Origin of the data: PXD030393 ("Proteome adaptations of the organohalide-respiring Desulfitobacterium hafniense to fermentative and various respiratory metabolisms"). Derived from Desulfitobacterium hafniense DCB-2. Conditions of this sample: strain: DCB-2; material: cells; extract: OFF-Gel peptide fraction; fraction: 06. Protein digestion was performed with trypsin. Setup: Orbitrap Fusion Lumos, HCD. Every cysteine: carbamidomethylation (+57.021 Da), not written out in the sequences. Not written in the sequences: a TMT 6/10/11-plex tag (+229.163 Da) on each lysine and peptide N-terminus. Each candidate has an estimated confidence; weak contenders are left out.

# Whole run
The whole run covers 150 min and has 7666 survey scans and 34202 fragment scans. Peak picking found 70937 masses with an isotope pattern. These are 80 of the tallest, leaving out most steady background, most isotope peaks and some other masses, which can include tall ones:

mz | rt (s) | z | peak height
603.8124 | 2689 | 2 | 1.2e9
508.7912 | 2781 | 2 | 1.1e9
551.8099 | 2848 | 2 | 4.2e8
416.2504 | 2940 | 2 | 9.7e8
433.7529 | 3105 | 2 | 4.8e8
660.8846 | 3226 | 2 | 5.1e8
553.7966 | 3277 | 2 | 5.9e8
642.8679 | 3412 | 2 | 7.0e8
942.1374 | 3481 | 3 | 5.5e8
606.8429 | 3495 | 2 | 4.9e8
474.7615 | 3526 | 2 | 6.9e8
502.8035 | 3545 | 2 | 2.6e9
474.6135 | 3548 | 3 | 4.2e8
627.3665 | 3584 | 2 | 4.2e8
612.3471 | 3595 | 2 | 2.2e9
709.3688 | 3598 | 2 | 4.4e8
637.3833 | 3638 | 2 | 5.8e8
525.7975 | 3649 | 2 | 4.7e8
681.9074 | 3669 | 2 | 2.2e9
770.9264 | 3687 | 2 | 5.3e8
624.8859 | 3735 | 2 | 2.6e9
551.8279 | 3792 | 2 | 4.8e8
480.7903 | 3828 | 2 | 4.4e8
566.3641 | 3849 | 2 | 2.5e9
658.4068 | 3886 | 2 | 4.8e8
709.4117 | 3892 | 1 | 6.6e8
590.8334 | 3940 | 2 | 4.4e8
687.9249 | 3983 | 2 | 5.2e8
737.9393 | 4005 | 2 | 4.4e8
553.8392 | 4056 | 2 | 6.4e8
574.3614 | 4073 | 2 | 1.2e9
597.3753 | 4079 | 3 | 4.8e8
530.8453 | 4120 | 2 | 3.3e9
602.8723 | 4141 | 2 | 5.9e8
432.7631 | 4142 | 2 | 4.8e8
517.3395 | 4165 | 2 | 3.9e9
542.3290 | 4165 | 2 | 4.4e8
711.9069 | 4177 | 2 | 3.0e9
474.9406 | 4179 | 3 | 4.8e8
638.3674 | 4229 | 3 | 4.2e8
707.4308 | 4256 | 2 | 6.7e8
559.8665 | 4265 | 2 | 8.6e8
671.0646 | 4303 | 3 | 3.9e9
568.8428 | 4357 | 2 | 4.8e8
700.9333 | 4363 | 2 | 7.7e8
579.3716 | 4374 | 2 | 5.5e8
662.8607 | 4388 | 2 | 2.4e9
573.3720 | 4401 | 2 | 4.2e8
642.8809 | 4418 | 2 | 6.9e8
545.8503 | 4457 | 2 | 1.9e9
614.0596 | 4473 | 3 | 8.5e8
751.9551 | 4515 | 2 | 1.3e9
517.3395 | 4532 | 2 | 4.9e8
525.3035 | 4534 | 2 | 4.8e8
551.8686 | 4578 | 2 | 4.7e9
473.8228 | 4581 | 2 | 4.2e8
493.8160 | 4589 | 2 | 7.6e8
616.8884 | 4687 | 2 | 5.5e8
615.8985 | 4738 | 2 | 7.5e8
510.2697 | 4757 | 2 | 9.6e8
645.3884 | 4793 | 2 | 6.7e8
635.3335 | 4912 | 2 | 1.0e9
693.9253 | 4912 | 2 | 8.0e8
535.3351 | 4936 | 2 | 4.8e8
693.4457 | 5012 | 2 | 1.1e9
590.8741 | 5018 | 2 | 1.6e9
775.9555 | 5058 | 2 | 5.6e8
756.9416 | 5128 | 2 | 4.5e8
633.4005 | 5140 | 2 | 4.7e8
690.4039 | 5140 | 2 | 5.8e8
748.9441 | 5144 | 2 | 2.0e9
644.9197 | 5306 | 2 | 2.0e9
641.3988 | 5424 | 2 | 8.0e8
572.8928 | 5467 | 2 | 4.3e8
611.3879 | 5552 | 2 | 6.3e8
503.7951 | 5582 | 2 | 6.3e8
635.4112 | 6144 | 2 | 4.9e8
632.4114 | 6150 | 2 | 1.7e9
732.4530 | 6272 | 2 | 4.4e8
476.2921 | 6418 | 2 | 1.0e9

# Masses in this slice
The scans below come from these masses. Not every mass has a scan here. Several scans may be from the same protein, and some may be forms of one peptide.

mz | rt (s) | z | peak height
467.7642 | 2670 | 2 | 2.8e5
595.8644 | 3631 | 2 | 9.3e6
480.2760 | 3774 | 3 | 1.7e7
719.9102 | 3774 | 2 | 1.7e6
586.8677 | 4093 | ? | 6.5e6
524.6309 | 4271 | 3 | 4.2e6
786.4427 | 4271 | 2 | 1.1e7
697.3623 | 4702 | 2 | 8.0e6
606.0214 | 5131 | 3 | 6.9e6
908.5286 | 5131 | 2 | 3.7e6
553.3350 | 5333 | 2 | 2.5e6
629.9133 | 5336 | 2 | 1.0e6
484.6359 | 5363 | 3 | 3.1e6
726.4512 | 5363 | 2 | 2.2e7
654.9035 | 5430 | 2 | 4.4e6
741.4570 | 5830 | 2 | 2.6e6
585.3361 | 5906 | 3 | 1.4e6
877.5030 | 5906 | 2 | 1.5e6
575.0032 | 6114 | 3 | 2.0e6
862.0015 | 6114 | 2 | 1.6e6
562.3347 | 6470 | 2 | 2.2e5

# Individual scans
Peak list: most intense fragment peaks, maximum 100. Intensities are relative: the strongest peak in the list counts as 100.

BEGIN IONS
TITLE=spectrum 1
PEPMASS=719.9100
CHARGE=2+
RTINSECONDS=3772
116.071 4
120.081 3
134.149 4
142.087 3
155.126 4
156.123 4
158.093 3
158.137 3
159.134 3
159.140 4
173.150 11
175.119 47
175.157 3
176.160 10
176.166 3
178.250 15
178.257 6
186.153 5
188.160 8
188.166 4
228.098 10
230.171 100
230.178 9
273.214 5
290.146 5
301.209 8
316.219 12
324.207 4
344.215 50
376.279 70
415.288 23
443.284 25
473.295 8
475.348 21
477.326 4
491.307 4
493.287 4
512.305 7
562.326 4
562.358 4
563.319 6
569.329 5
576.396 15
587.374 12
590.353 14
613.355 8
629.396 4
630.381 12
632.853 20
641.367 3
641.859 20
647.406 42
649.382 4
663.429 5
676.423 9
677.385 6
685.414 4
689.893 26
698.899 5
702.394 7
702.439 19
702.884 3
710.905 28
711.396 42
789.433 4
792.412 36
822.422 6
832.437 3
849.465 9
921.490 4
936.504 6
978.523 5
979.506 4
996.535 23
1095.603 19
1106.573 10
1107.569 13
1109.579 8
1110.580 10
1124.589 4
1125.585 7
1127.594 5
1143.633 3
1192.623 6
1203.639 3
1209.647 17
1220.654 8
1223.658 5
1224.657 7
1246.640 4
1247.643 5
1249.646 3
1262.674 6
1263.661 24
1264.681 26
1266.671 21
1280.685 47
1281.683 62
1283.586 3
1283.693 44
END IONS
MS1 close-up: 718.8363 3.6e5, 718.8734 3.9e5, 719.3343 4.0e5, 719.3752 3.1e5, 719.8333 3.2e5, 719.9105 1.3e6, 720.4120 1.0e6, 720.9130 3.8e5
Annotated peaks: 175.119: y1 +R, 290.146: y2 +D, 647.406: y3 +K, 849.465: y5 +SD, 996.535: y6 +F, 1095.603: y7 +V, 344.215: b1 +N, 443.284: b2 +V, 590.353: b3 +F, 677.385: b4 +S, 792.412: b5 +D, 632.853: b7++ +KD, 158.093: y1-NH3, 629.396: y3-H2O, 630.381: y3-NH3, 832.437: y5-NH3, 978.523: y6-H2O, 979.506: y6-NH3, 316.219: a1, 415.288: a2, 562.358: a3, 710.905: p-H2O++, 711.396: p-NH3++, 120.081: imm F, 230.171: tag ion
Best hit: NVFSDKDR
Reliability: 99%

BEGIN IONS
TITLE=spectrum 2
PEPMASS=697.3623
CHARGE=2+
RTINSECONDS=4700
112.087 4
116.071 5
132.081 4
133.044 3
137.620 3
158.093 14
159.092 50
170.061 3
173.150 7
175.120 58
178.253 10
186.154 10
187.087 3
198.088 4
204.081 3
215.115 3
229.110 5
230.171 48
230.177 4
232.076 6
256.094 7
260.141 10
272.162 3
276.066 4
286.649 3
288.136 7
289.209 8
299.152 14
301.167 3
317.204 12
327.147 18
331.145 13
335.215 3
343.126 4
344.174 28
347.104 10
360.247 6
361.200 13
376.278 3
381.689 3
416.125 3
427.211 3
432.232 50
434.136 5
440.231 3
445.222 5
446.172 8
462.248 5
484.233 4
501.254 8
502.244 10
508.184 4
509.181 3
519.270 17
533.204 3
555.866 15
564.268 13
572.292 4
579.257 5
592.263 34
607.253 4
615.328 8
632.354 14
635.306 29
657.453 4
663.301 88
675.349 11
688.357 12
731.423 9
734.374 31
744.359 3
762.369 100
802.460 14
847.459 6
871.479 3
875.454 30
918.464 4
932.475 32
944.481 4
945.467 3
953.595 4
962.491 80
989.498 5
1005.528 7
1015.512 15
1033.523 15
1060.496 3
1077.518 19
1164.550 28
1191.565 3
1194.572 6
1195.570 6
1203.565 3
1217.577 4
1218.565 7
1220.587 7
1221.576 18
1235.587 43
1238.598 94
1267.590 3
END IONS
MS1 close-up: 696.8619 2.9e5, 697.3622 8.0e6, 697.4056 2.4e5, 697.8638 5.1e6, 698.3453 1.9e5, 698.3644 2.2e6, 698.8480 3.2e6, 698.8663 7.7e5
Annotated peaks: 175.120: y1 +R, 361.200: y2 +W, 462.248: y3 +T, 519.270: y4 +G, 632.354: y5 +I, 731.423: y6 +V, 802.460: y7 +A, 962.491: y8 +C, 1077.518: y9 +D, 317.204: b1 +S, 432.232: b2 +D, 592.263: b3 +C, 663.301: b4 +A, 762.369: b5 +V, 875.454: b6 +I, 932.475: b7 +G, 1033.523: b8 +T, 158.093: y1-NH3, 344.174: y2-NH3, 445.222: y3-NH3, 501.254: y4-H2O, 502.244: y4-NH3, 615.328: y5-NH3, 944.481: y8-H2O, 945.467: y8-NH3, 1060.496: y9-NH3, 744.359: b5-H2O, 1015.512: b8-H2O, 289.209: a1, 564.268: a3, 635.306: a4, 734.374: a5, 847.459: a6, 1005.528: a8, 688.357: p-H2O++, 204.081: internal CA-CO, 232.076: internal CA, 260.141: internal TW-CO, 272.162: internal IGT, 276.066: internal DC, 288.136: internal TW, 331.145: internal CAV, 347.104: internal DCA, 446.172: internal DCAV, 112.087: imm R-NH3, 133.044: imm C(cam), 159.092: imm W, 230.171: tag ion
Best hit: SDCAVIGTWR
Reliability: 99%

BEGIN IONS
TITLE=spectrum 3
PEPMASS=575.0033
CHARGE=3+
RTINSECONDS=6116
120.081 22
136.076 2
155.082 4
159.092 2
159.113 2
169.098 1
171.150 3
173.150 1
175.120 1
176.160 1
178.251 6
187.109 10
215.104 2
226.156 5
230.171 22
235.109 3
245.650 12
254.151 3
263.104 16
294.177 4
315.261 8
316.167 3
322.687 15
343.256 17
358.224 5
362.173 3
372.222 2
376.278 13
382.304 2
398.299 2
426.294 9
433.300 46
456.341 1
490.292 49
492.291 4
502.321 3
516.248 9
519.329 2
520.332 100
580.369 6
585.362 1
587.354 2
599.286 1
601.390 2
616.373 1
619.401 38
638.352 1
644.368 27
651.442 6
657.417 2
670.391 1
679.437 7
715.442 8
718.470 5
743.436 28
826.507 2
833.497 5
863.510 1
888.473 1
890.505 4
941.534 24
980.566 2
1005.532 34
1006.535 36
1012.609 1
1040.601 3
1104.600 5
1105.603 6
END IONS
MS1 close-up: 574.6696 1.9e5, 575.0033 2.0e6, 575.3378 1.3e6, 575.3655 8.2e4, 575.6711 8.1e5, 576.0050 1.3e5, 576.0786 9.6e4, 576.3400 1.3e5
Annotated peaks: 376.278: y1 +K, 433.300: y2 +G, 520.332: y3 +S, 619.401: y4 +V, 718.470: y5 +V, 833.497: y6 +D, 980.566: y7 +F, 343.256: b1 +I, 490.292: b2 +M(ox), 644.368: b4 +PG, 743.436: b5 +V, 890.505: b6 +F, 1005.532: b7 +D, 1104.600: b8 +V, 502.321: y3-H2O, 601.390: y4-H2O, 426.294: b2-CH4SO, 580.369: b4-CH4SO, 679.437: b5-CH4SO, 826.507: b6-CH4SO, 941.534: b7-CH4SO, 1040.601: b8-CH4SO, 315.261: a1, 616.373: a4, 715.442: a5, 155.082: internal PG, 159.113: internal VS-CO, 169.098: internal VS-H2O, 187.109: internal VS, 215.104: internal DV, 235.109: internal FD-CO, 254.151: internal PGV, 263.104: internal FD, 362.173: internal VFD, 516.248: internal PGVFD, 120.081: imm F, 230.171: tag ion, 1006.535: b7 iso1, 1105.603: b8 iso1
Best hit: IM(ox)PGVFDVVSGK
Reliability: 99%

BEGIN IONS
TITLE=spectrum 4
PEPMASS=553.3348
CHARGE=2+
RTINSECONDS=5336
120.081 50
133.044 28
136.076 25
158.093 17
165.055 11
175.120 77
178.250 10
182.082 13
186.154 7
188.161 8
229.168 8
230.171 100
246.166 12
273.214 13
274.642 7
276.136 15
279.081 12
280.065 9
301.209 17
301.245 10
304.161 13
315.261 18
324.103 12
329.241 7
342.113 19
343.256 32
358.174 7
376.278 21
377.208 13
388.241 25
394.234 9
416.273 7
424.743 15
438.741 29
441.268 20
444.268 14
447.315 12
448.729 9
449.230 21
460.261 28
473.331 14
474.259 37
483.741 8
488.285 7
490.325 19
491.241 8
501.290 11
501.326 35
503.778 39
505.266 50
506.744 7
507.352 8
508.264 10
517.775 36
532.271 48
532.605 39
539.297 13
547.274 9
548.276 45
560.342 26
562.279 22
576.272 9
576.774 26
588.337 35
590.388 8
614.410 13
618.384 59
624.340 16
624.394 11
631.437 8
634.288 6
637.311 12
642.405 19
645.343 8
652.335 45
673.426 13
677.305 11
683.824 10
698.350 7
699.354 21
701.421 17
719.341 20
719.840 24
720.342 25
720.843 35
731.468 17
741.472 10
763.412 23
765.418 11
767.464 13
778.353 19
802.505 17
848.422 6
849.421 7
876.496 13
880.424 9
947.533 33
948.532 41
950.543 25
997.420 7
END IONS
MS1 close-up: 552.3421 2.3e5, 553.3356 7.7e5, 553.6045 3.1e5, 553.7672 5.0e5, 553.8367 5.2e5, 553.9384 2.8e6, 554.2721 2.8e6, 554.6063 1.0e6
Annotated peaks: 175.120: y1 +R, 304.161: y2 +E, 488.285: y4 +IA, 763.412: y6 +FQ, 343.256: b1 +L, 490.325: b2 +F, 618.384: b3 +Q, 731.468: b4 +I, 802.505: b5 +A, 158.093: y1-NH3, 358.174: y3-NH3, 315.261: a1, 590.388: a3, 120.081: imm F, 230.171: tag ion
Best hit: LFQIAER
Reliability: 98%

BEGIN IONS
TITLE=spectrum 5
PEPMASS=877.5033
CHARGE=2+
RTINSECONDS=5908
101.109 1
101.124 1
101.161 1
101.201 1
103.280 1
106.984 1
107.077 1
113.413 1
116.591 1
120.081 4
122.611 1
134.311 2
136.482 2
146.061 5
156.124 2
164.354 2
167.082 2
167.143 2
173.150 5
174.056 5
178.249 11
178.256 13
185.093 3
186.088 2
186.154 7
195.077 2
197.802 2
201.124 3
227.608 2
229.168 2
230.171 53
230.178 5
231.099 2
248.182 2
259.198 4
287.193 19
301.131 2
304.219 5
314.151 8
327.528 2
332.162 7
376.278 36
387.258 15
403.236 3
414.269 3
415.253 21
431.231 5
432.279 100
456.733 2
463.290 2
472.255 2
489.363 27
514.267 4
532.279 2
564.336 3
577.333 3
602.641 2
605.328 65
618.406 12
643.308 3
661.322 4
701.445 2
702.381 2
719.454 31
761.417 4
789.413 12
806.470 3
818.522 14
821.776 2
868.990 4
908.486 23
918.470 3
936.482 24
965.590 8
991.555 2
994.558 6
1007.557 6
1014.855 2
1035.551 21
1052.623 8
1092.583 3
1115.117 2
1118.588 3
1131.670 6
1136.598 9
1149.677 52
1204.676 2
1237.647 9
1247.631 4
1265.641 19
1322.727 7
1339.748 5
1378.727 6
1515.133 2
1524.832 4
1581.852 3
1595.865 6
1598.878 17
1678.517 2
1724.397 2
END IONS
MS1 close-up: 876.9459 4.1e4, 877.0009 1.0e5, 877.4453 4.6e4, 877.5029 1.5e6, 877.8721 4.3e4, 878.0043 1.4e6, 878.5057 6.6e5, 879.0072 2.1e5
Annotated peaks: 376.278: y1 +K, 489.363: y2 +I, 618.406: y3 +E, 719.454: y4 +T, 818.522: y5 +V, 965.590: y6 +F, 1052.623: y7 +S, 1149.677: y8 +P, 1339.748: y9 +W(kyn), 287.193: b1 +G, 415.253: b2 +Q, 605.328: b3 +W(kyn), 702.381: b4 +P, 789.413: b5 +S, 936.482: b6 +F, 1035.551: b7 +V, 1136.598: b8 +T, 1265.641: b9 +E, 1378.727: b10 +I, 701.445: y4-H2O, 1131.670: y8-H2O, 1322.727: y9-NH3, 918.470: b6-H2O, 1118.588: b8-H2O, 1247.631: b9-H2O, 259.198: a1, 387.258: a2, 577.333: a3, 761.417: a5, 908.486: a6, 1007.557: a7, 1237.647: a9, 868.990: p-NH3++, 167.082: internal PS-H2O, 185.093: internal PS, 201.124: internal VT, 231.099: internal TE, 314.151: internal PSF-H2O, 332.162: internal PSF, 431.231: internal PSFV, 532.279: internal PSFVT, 661.322: internal PSFVTE, 120.081: imm F, 230.171: tag ion
Best hit: GQW(kyn)PSFVTEIK
Reliability: 90%

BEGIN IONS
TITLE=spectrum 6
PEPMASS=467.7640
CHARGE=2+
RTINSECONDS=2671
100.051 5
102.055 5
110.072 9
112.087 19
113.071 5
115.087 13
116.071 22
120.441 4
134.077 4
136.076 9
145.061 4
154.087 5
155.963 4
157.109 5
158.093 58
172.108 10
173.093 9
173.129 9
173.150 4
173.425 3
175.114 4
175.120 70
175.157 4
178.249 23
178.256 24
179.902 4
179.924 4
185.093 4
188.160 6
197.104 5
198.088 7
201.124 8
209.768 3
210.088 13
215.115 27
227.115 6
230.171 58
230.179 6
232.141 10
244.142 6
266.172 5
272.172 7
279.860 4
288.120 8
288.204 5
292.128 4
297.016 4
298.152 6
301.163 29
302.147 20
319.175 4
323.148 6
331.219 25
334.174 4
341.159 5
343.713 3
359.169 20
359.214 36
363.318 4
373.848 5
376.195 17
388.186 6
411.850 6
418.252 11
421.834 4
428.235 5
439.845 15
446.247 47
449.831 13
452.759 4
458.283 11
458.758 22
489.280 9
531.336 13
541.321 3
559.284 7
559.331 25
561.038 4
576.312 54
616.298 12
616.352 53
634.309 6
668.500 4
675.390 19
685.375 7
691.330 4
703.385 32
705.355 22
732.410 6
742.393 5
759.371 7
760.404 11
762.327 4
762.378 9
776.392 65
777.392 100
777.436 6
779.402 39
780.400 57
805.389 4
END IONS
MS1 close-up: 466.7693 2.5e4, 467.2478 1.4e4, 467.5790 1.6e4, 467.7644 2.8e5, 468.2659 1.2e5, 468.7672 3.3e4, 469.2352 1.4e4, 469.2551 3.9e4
Annotated peaks: 175.120: y1 +R, 232.141: y2 +G, 319.175: y3 +S, 376.195: y4 +G, 489.280: y5 +I, 576.312: y6 +S, 359.214: b1 +E, 446.247: b2 +S, 559.331: b3 +I, 616.352: b4 +G, 703.385: b5 +S, 760.404: b6 +G, 157.109: y1-H2O, 158.093: y1-NH3, 215.115: y2-NH3, 301.163: y3-H2O, 302.147: y3-NH3, 359.169: y4-NH3, 559.284: y6-NH3, 428.235: b2-H2O, 541.321: b3-H2O, 685.375: b5-H2O, 742.393: b6-H2O, 331.219: a1, 418.252: a2, 531.336: a3, 675.390: a5, 732.410: a6, 458.758: p-H2O++, 145.061: internal GS, 173.129: internal SI-CO, 201.124: internal SI, 102.055: imm E, 112.087: imm R-NH3, 230.171: tag ion
Best hit: ESIGSGR
Reliability: 99%

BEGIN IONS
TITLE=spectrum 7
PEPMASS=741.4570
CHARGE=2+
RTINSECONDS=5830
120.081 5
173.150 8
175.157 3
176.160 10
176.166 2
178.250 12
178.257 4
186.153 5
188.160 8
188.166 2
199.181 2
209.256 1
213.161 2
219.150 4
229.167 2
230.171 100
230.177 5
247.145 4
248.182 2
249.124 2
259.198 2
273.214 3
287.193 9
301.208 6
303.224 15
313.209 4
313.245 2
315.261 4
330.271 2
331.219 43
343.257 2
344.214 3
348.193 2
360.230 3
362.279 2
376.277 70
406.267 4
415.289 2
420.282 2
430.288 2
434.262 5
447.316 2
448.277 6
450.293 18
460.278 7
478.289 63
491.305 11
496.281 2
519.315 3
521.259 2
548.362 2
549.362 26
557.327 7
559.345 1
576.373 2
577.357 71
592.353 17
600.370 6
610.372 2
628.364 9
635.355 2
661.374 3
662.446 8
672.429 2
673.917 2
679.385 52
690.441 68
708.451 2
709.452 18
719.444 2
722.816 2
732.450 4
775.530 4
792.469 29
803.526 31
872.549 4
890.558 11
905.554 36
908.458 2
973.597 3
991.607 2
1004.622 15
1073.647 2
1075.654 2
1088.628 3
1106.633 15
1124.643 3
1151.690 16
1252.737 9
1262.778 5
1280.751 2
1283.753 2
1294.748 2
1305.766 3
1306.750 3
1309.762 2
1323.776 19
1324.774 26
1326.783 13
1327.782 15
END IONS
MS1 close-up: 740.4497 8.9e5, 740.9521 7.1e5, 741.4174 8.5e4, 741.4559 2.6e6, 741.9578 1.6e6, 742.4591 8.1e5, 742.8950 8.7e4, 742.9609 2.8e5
Annotated peaks: 376.277: y1 +K, 491.305: y2 +D, 592.353: y3 +T, 679.385: y4 +S, 792.469: y5 +I, 905.554: y6 +L, 1004.622: y7 +V, 1151.690: y8 +F, 331.219: b1 +T, 478.289: b2 +F, 577.357: b3 +V, 690.441: b4 +L, 803.526: b5 +I, 890.558: b6 +S, 991.607: b7 +T, 1106.633: b8 +D, 661.374: y4-H2O, 460.278: b2-H2O, 559.345: b3-H2O, 672.429: b4-H2O, 872.549: b6-H2O, 973.597: b7-H2O, 1088.628: b8-H2O, 303.224: a1, 450.293: a2, 549.362: a3, 662.446: a4, 775.530: a5, 732.450: p-H2O++, 213.161: internal VL, 219.150: internal FV-CO, 247.145: internal FV, 360.230: internal FVL, 120.081: imm F, 230.171: tag ion
Best hit: TFVLISTDK
Reliability: 99%

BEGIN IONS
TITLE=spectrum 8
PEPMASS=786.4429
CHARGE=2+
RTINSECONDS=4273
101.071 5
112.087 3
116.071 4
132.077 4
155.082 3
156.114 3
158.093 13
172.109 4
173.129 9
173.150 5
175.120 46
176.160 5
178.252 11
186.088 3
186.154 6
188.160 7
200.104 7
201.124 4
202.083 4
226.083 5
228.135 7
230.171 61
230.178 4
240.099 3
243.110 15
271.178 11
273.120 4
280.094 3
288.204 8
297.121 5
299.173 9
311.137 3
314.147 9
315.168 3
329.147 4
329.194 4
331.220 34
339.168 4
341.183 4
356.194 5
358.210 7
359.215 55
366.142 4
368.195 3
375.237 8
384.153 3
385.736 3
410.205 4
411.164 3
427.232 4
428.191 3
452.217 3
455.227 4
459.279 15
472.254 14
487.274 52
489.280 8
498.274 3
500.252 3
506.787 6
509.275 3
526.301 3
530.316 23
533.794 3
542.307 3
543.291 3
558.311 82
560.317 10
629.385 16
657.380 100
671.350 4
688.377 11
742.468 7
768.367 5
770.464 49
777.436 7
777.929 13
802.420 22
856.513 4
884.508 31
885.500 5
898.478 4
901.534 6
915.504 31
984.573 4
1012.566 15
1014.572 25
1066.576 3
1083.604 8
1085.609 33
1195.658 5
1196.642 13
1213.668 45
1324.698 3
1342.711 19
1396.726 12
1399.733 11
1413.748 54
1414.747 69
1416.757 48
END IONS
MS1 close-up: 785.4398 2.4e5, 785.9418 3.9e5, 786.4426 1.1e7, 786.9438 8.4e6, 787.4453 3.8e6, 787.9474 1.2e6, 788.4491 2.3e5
Annotated peaks: 175.120: y1 +R, 288.204: y2 +L, 375.237: y3 +S, 489.280: y4 +N, 560.317: y5 +A, 688.377: y6 +Q, 802.420: y7 +N, 915.504: y8 +I, 1014.572: y9 +V, 1085.609: y10 +A, 1213.668: y11 +Q, 359.215: b1 +E, 487.274: b2 +Q, 558.311: b3 +A, 657.380: b4 +V, 770.464: b5 +I, 884.508: b6 +N, 1012.566: b7 +Q, 1083.604: b8 +A, 158.093: y1-NH3, 271.178: y2-NH3, 358.210: y3-NH3, 472.254: y4-NH3, 542.307: y5-H2O, 543.291: y5-NH3, 671.350: y6-NH3, 898.478: y8-NH3, 1195.658: y11-H2O, 1196.642: y11-NH3, 1066.576: b8-NH3, 331.220: a1, 459.279: a2, 530.316: a3, 629.385: a4, 742.468: a5, 856.513: a6, 984.573: a7, 777.436: p-H2O++, 777.929: p-NH3++, 172.109: internal QA-CO, 173.129: internal SL-CO, 186.088: internal AN, 200.104: internal QA, 201.124: internal SL, 202.083: internal NS, 228.135: internal IN, 243.110: internal NQ, 273.120: internal ANS, 299.173: internal QAV, 314.147: internal NQA, 315.168: internal NSL, 356.194: internal INQ, 427.232: internal INQA, 428.191: internal NQAN, 101.071: imm Q, 112.087: imm R-NH3, 230.171: tag ion
Best hit: EQAVINQANSLR
Reliability: 99%

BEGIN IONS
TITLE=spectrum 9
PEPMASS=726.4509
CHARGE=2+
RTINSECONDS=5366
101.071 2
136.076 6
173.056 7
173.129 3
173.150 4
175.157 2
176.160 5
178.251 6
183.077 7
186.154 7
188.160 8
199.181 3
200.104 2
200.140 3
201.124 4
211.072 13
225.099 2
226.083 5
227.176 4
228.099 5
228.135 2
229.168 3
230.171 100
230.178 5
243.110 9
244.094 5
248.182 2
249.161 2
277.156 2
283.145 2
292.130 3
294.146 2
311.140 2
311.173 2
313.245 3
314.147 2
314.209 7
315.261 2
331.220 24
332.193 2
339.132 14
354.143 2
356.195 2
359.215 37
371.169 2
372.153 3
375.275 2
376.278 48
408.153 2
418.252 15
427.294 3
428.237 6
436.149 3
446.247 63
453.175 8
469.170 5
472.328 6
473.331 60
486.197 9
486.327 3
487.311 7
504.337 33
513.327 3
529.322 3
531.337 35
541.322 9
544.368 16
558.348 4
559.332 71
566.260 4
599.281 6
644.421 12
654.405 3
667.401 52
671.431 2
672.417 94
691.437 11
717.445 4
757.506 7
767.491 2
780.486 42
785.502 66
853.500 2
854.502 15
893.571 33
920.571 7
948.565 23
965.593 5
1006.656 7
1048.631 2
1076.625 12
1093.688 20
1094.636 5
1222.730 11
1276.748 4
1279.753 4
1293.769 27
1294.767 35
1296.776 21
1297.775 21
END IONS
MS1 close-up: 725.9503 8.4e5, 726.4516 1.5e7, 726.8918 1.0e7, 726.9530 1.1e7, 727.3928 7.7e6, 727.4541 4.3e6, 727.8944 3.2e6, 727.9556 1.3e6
Annotated peaks: 376.278: y1 +K, 504.337: y2 +Q, 667.401: y3 +Y, 780.486: y4 +L, 893.571: y5 +L, 1006.656: y6 +I, 1093.688: y7 +S, 359.215: b1 +E, 446.247: b2 +S, 559.332: b3 +I, 672.417: b4 +L, 785.502: b5 +L, 948.565: b6 +Y, 1076.625: b7 +Q, 486.327: y2-H2O, 487.311: y2-NH3, 428.237: b2-H2O, 541.322: b3-H2O, 654.405: b4-H2O, 767.491: b5-H2O, 331.220: a1, 418.252: a2, 531.337: a3, 644.421: a4, 757.506: a5, 920.571: a6, 1048.631: a7, 717.445: p-H2O++, 173.129: internal SI-CO, 199.181: internal IL-CO, 201.124: internal SI, 227.176: internal IL, 249.161: internal LY-CO, 277.156: internal LY, 292.130: internal YQ, 314.209: internal SIL, 427.294: internal SILL, 101.071: imm Q, 136.076: imm Y, 230.171: tag ion
Best hit: ESILLYQK
Reliability: 99%

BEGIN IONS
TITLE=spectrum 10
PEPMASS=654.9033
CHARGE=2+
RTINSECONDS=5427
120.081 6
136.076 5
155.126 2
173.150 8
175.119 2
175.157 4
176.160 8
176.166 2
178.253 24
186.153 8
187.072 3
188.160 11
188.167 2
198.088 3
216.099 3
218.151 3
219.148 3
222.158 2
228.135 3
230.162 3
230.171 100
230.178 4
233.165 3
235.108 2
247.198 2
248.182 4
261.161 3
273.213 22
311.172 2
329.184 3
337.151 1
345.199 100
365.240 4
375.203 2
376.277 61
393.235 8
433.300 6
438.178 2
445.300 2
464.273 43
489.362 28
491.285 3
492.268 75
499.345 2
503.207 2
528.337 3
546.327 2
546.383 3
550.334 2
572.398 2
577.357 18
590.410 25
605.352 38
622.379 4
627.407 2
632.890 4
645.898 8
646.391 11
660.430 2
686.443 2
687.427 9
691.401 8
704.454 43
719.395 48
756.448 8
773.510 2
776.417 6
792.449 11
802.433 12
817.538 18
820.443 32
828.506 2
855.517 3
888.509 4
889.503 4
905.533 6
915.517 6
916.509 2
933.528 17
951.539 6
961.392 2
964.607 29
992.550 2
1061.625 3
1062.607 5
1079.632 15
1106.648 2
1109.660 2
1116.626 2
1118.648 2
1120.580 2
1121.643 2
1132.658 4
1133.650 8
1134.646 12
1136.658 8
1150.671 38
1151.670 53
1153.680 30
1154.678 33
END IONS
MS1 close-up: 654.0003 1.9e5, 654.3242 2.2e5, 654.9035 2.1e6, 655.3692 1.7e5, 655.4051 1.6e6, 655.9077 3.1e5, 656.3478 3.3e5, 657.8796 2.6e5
Annotated peaks: 376.277: y1 +K, 489.362: y2 +L, 590.410: y3 +T, 704.454: y4 +N, 817.538: y5 +I, 964.607: y6 +F, 345.199: b1 +D, 492.268: b2 +F, 605.352: b3 +I, 719.395: b4 +N, 820.443: b5 +T, 933.528: b6 +L, 572.398: y3-H2O, 686.443: y4-H2O, 687.427: y4-NH3, 802.433: b5-H2O, 915.517: b6-H2O, 916.509: b6-NH3, 464.273: a2, 577.357: a3, 691.401: a4, 792.449: a5, 905.533: a6, 645.898: p-H2O++, 646.391: p-NH3++, 198.088: internal NT-H2O, 216.099: internal NT, 228.135: internal IN, 233.165: internal FI-CO, 261.161: internal FI, 311.172: internal INT-H2O, 329.184: internal INT, 375.203: internal FIN, 120.081: imm F, 230.171: tag ion
Best hit: DFINTLK
Reliability: 99%

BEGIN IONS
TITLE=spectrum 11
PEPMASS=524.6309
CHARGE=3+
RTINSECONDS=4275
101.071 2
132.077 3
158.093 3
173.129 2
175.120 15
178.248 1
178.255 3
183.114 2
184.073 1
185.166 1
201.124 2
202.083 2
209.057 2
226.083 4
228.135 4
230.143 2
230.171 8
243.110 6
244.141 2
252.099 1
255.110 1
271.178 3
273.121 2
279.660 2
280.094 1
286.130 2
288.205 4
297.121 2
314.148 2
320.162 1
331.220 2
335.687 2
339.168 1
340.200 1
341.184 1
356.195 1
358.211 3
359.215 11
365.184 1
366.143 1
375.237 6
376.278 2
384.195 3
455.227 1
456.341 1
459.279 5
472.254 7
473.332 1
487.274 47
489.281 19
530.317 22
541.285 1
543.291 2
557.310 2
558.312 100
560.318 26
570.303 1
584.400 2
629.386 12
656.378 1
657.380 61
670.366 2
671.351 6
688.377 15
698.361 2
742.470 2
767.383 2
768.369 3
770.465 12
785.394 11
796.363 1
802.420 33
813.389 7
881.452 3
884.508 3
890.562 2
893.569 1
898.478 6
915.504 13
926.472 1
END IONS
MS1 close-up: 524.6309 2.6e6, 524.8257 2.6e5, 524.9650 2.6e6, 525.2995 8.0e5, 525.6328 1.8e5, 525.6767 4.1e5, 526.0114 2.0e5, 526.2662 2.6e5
The same neutral mass as scan 8, in a different charge state and at about the same time. Recurring here: that scan's y1, y2, y3, y4, y5, y6, y7 and y8.
Annotated peaks: 175.120: y1 +R, 288.205: y2 +L, 375.237: y3 +S, 489.281: y4 +N, 560.318: y5 +A, 688.377: y6 +Q, 802.420: y7 +N, 915.504: y8 +I, 359.215: b1 +E, 487.274: b2 +Q, 558.312: b3 +A, 657.380: b4 +V, 770.465: b5 +I, 884.508: b6 +N, 158.093: y1-NH3, 271.178: y2-NH3, 358.211: y3-NH3, 472.254: y4-NH3, 543.291: y5-NH3, 670.366: y6-H2O, 671.351: y6-NH3, 335.687: y6-H2O++, 785.394: y7-NH3, 898.478: y8-NH3, 541.285: b3-NH3, 331.220: a1, 459.279: a2, 530.317: a3, 629.386: a4, 742.470: a5, 173.129: internal SL-CO, 183.114: internal SL-H2O, 184.073: internal NS-H2O, 201.124: internal SL, 202.083: internal NS, 228.135: internal IN, 243.110: internal NQ, 255.110: internal ANS-H2O, 273.121: internal ANS, 314.148: internal NQA, 356.195: internal INQ, 101.071: imm Q, 230.171: tag ion
Best hit: EQAVINQANSLR
Reliability: 99%

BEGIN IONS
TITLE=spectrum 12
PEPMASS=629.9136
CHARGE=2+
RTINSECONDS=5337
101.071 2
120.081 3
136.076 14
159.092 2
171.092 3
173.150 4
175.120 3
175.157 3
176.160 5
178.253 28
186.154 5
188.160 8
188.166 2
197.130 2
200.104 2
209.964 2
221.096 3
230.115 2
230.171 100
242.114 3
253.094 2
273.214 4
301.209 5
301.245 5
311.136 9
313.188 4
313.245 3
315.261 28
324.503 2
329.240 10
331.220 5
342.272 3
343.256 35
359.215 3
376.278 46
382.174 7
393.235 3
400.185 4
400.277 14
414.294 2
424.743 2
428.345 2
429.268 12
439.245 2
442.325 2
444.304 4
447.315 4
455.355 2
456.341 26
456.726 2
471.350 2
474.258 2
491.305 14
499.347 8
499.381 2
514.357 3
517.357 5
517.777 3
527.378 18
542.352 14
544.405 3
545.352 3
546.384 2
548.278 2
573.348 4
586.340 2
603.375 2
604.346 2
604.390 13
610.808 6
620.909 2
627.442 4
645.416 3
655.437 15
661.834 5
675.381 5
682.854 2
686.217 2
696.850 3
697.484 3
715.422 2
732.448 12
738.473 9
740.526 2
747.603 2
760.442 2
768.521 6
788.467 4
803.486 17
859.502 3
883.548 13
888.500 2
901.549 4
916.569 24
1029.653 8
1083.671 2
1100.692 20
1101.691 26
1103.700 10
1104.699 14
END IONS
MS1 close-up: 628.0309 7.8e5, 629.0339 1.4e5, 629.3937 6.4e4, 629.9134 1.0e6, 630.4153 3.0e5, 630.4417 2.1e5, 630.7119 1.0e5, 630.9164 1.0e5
Annotated peaks: 376.278: y1 +K, 491.305: y2 +D, 604.390: y3 +I, 732.448: y4 +Q, 803.486: y5 +A, 916.569: y6 +L, 343.256: b1 +I, 456.341: b2 +L, 527.378: b3 +A, 655.437: b4 +Q, 768.521: b5 +I, 883.548: b6 +D, 715.422: y4-NH3, 315.261: a1, 428.345: a2, 499.381: a3, 627.442: a4, 740.526: a5, 620.909: p-H2O++, 313.188: internal LAQ, 101.071: imm Q, 230.171: tag ion
Best hit: ILAQIDK
Reliability: 99%

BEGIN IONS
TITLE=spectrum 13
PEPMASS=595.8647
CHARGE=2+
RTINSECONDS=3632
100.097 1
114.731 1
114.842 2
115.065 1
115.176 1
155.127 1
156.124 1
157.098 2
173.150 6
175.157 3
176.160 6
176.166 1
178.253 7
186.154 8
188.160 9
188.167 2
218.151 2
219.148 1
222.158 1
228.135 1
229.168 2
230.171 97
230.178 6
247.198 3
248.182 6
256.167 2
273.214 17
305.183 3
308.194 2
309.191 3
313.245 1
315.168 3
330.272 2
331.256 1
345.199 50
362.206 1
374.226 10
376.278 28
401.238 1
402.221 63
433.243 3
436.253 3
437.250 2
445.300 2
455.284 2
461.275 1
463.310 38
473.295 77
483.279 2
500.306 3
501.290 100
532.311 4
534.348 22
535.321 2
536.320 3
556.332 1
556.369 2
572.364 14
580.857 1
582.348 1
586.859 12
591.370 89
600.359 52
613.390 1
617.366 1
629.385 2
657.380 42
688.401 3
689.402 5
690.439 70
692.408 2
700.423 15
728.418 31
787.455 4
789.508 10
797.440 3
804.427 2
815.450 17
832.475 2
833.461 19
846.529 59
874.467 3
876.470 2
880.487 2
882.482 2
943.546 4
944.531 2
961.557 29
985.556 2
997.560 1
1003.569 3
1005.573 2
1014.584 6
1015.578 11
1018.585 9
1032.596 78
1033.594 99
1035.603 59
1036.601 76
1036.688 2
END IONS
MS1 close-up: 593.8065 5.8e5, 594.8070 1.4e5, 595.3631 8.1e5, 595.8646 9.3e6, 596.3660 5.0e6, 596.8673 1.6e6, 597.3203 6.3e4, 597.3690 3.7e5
Annotated peaks: 376.278: y1 +K, 463.310: y2 +S, 534.348: y3 +A, 591.370: y4 +G, 690.439: y5 +V, 789.508: y6 +V, 846.529: y7 +G, 345.199: b1 +D, 402.221: b2 +G, 501.290: b3 +V, 600.359: b4 +V, 657.380: b5 +G, 728.418: b6 +A, 815.450: b7 +S, 445.300: y2-H2O, 483.279: b3-H2O, 582.348: b4-H2O, 797.440: b7-H2O, 374.226: a2, 473.295: a3, 572.364: a4, 629.385: a5, 700.423: a6, 787.455: a7, 586.859: p-H2O++, 157.098: internal GV, 228.135: internal VGA, 256.167: internal GVV, 315.168: internal VGAS, 230.171: tag ion
Best hit: DGVVGASK
Reliability: 99%

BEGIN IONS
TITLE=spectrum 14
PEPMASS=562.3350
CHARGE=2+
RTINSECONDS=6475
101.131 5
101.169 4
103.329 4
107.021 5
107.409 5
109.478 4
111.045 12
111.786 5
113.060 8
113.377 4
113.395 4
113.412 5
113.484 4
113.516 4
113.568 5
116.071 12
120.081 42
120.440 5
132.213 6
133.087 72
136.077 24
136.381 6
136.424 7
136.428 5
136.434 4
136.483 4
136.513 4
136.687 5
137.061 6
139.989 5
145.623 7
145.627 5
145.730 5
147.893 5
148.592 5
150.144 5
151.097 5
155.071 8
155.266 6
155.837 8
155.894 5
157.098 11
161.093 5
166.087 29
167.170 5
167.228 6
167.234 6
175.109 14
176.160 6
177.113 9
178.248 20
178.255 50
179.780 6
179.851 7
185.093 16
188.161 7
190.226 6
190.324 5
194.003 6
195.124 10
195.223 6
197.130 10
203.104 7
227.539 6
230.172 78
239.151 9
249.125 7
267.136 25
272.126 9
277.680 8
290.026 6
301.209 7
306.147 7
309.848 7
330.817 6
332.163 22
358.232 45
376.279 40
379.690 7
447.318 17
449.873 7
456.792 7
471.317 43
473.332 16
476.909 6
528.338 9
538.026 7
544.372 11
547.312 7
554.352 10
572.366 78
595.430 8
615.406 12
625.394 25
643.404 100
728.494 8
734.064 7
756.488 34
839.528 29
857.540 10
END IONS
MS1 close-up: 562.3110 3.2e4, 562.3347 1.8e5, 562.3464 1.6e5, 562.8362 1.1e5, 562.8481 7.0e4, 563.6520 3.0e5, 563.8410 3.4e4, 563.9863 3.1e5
Annotated peaks: 166.087: y1 +F, 267.136: y2 +T, 358.232: b1 +Q, 471.317: b2 +L, 572.366: b3 +T, 643.404: b4 +A, 756.488: b5 +L, 857.540: b6 +T, 249.125: y2-H2O, 554.352: b3-H2O, 625.394: b4-H2O, 839.528: b6-H2O, 544.372: a3, 615.406: a4, 728.494: a5, 120.081: imm F, 230.172: tag ion
Best hit: QLTALTTF
Reliability: 99%

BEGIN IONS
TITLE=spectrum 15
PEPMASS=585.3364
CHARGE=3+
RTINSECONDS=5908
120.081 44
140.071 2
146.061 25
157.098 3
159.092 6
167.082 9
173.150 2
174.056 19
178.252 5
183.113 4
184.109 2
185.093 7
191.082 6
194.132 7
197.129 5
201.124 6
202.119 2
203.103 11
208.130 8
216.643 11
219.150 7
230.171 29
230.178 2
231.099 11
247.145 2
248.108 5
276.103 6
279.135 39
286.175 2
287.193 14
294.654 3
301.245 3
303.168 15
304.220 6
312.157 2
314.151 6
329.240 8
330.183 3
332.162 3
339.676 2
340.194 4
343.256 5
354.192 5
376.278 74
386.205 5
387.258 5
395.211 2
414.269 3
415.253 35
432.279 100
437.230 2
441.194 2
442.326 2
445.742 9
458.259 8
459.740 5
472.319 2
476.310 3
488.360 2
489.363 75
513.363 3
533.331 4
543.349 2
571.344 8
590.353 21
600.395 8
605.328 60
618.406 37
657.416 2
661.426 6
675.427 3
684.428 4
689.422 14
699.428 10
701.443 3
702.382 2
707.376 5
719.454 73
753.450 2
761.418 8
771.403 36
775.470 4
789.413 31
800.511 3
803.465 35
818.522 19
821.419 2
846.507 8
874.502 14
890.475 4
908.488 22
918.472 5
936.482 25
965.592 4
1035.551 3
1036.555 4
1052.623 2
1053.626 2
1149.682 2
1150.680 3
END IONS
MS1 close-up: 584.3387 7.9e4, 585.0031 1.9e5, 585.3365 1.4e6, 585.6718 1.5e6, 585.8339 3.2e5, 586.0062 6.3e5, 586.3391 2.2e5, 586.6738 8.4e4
The same neutral mass as scan 5, in a different charge state and at about the same time. Recurring here: scan 5's y1, y2, y3, y4, y5, y6, y7 and y8.
Annotated peaks: 376.278: y1 +K, 489.363: y2 +I, 618.406: y3 +E, 719.454: y4 +T, 818.522: y5 +V, 965.592: y6 +F, 1052.623: y7 +S, 1149.682: y8 +P, 287.193: b1 +G, 415.253: b2 +Q, 605.328: b3 +W(kyn), 702.382: b4 +P, 789.413: b5 +S, 936.482: b6 +F, 1035.551: b7 +V, 600.395: y3-H2O, 701.443: y4-H2O, 800.511: y5-H2O, 771.403: b5-H2O, 918.472: b6-H2O, 387.258: a2, 761.418: a5, 908.488: a6, 157.098: internal PS-CO, 167.082: internal PS-H2O, 183.113: internal VT-H2O, 185.093: internal PS, 201.124: internal VT, 203.103: internal TE-CO, 219.150: internal FV-CO, 231.099: internal TE, 247.145: internal FV, 314.151: internal PSF-H2O, 332.162: internal PSF, 120.081: imm F, 159.092: imm W, 230.171: tag ion, 1036.555: b7 iso1, 1053.626: y7 iso1, 1150.680: y8 iso1
Best hit: GQW(kyn)PSFVTEIK
Reliability: 90%

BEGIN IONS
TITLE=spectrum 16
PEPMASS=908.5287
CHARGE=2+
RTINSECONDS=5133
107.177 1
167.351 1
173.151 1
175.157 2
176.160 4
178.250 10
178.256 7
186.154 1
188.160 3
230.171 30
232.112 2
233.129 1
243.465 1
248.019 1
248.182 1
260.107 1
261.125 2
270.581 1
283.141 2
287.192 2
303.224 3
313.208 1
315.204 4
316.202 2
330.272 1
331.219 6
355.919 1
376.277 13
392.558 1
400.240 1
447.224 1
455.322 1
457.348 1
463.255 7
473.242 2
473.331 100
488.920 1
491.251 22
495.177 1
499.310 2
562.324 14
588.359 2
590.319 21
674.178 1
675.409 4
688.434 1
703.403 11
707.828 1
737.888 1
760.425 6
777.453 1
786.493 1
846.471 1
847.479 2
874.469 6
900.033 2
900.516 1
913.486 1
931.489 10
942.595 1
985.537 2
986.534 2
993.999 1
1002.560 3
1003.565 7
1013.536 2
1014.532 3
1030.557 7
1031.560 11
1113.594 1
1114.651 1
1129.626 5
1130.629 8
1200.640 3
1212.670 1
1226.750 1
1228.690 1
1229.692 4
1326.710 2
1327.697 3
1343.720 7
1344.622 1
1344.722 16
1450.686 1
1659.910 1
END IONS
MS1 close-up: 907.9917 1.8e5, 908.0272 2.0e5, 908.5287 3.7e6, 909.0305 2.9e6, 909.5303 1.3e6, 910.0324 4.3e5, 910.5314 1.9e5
Annotated peaks: 376.277: y1 +K, 473.331: y2 +P, 588.359: y3 +D, 786.493: y5 +VV, 942.595: y7 +GV, 331.219: b1 +T, 491.251: b2 +C, 590.319: b3 +V, 703.403: b4 +I, 760.425: b5 +G, 874.469: b6 +N, 931.489: b7 +G, 1030.557: b8 +V, 1129.626: b9 +V, 1228.690: b10 +V, 1343.720: b11 +D, 455.322: y2-H2O, 473.242: b2-H2O, 913.486: b7-H2O, 1013.536: b8-NH3, 1326.710: b11-NH3, 303.224: a1, 463.255: a2, 562.324: a3, 675.409: a4, 846.471: a6, 1002.560: a8, 232.112: internal CV-CO, 260.107: internal CV, 230.171: tag ion
Best hit: TCVIGNGVVVDPK
Reliability: 99%

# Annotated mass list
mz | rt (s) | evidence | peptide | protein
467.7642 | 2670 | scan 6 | ESIGSGR | Helix-turn-helix domain-containing protein (B8G1P7)
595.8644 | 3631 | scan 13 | DGVVGASK | DUF1156 domain-containing protein (B8FV57)
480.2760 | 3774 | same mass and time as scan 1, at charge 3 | NVFSDKDR | Rubrerythrin (B8FTA1)
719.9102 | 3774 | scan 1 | NVFSDKDR | Rubrerythrin (B8FTA1)
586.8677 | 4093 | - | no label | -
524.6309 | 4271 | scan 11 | EQAVINQANSLR | Rubrerythrin (B8FTA1)
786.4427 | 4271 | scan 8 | EQAVINQANSLR | Rubrerythrin (B8FTA1)
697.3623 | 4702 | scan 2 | SDCAVIGTWR | Sulfite reductase, dissimilatory-type alpha subunit (B8G0Q1)
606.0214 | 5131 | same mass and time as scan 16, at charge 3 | TCVIGNGVVVDPK | purA
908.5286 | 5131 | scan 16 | TCVIGNGVVVDPK | purA
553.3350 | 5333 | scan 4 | LFQIAER | DUF1156 domain-containing protein (B8FV57)
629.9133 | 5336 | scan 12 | ILAQIDK | Helix-turn-helix domain-containing protein (B8G1P7)
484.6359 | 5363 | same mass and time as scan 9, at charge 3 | ESILLYQK | Rubrerythrin (B8FTA1)
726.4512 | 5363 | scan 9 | ESILLYQK | Rubrerythrin (B8FTA1)
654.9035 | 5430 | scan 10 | DFINTLK | DUF1156 domain-containing protein (B8FV57)
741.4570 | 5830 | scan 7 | TFVLISTDK | Polysaccharide biosynthesis protein CapD (B8FWK8)
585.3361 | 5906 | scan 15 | GQW(kyn)PSFVTEIK | Sulfite reductase, dissimilatory-type alpha subunit (B8G0Q1)
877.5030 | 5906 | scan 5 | GQW(kyn)PSFVTEIK | Sulfite reductase, dissimilatory-type alpha subunit (B8G0Q1)
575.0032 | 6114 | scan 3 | IM(ox)PGVFDVVSGK | Polysaccharide biosynthesis protein CapD (B8FWK8)
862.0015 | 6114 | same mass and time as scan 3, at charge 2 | IM(ox)PGVFDVVSGK | Polysaccharide biosynthesis protein CapD (B8FWK8)
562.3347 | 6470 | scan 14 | QLTALTTF | DUF1156 domain-containing protein (B8FV57)

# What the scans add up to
- Scans 1, 8, 9 and 11: 3 peptides of Rubrerythrin (Dhaf_2304, B8FTA1). These scans cover residues 20-31, 70-77 and 101-108 of its 161 residues.
- Scans 2, 5 and 15: 2 peptides of Sulfite reductase, dissimilatory-type alpha subunit (Dhaf_0252, B8G0Q1). These scans cover residues 15-25 and 218-227 of its 397 residues.
- Scans 3 and 7: 2 peptides of Polysaccharide biosynthesis protein CapD (Dhaf_4505, B8FWK8). These scans cover residues 230-241 and 394-402 of its 610 residues.
- Scans 4, 10, 13 and 14: 4 peptides of DUF1156 domain-containing protein (Dhaf_0638, B8FV57). These scans cover residues 381-388, 671-677, 831-838 and 858-864 of its 906 residues.
- Scans 6 and 12: 2 peptides of Helix-turn-helix domain-containing protein (Dhaf_0353, B8G1P7). These scans cover residues 80-86 and 145-151 of its 332 residues.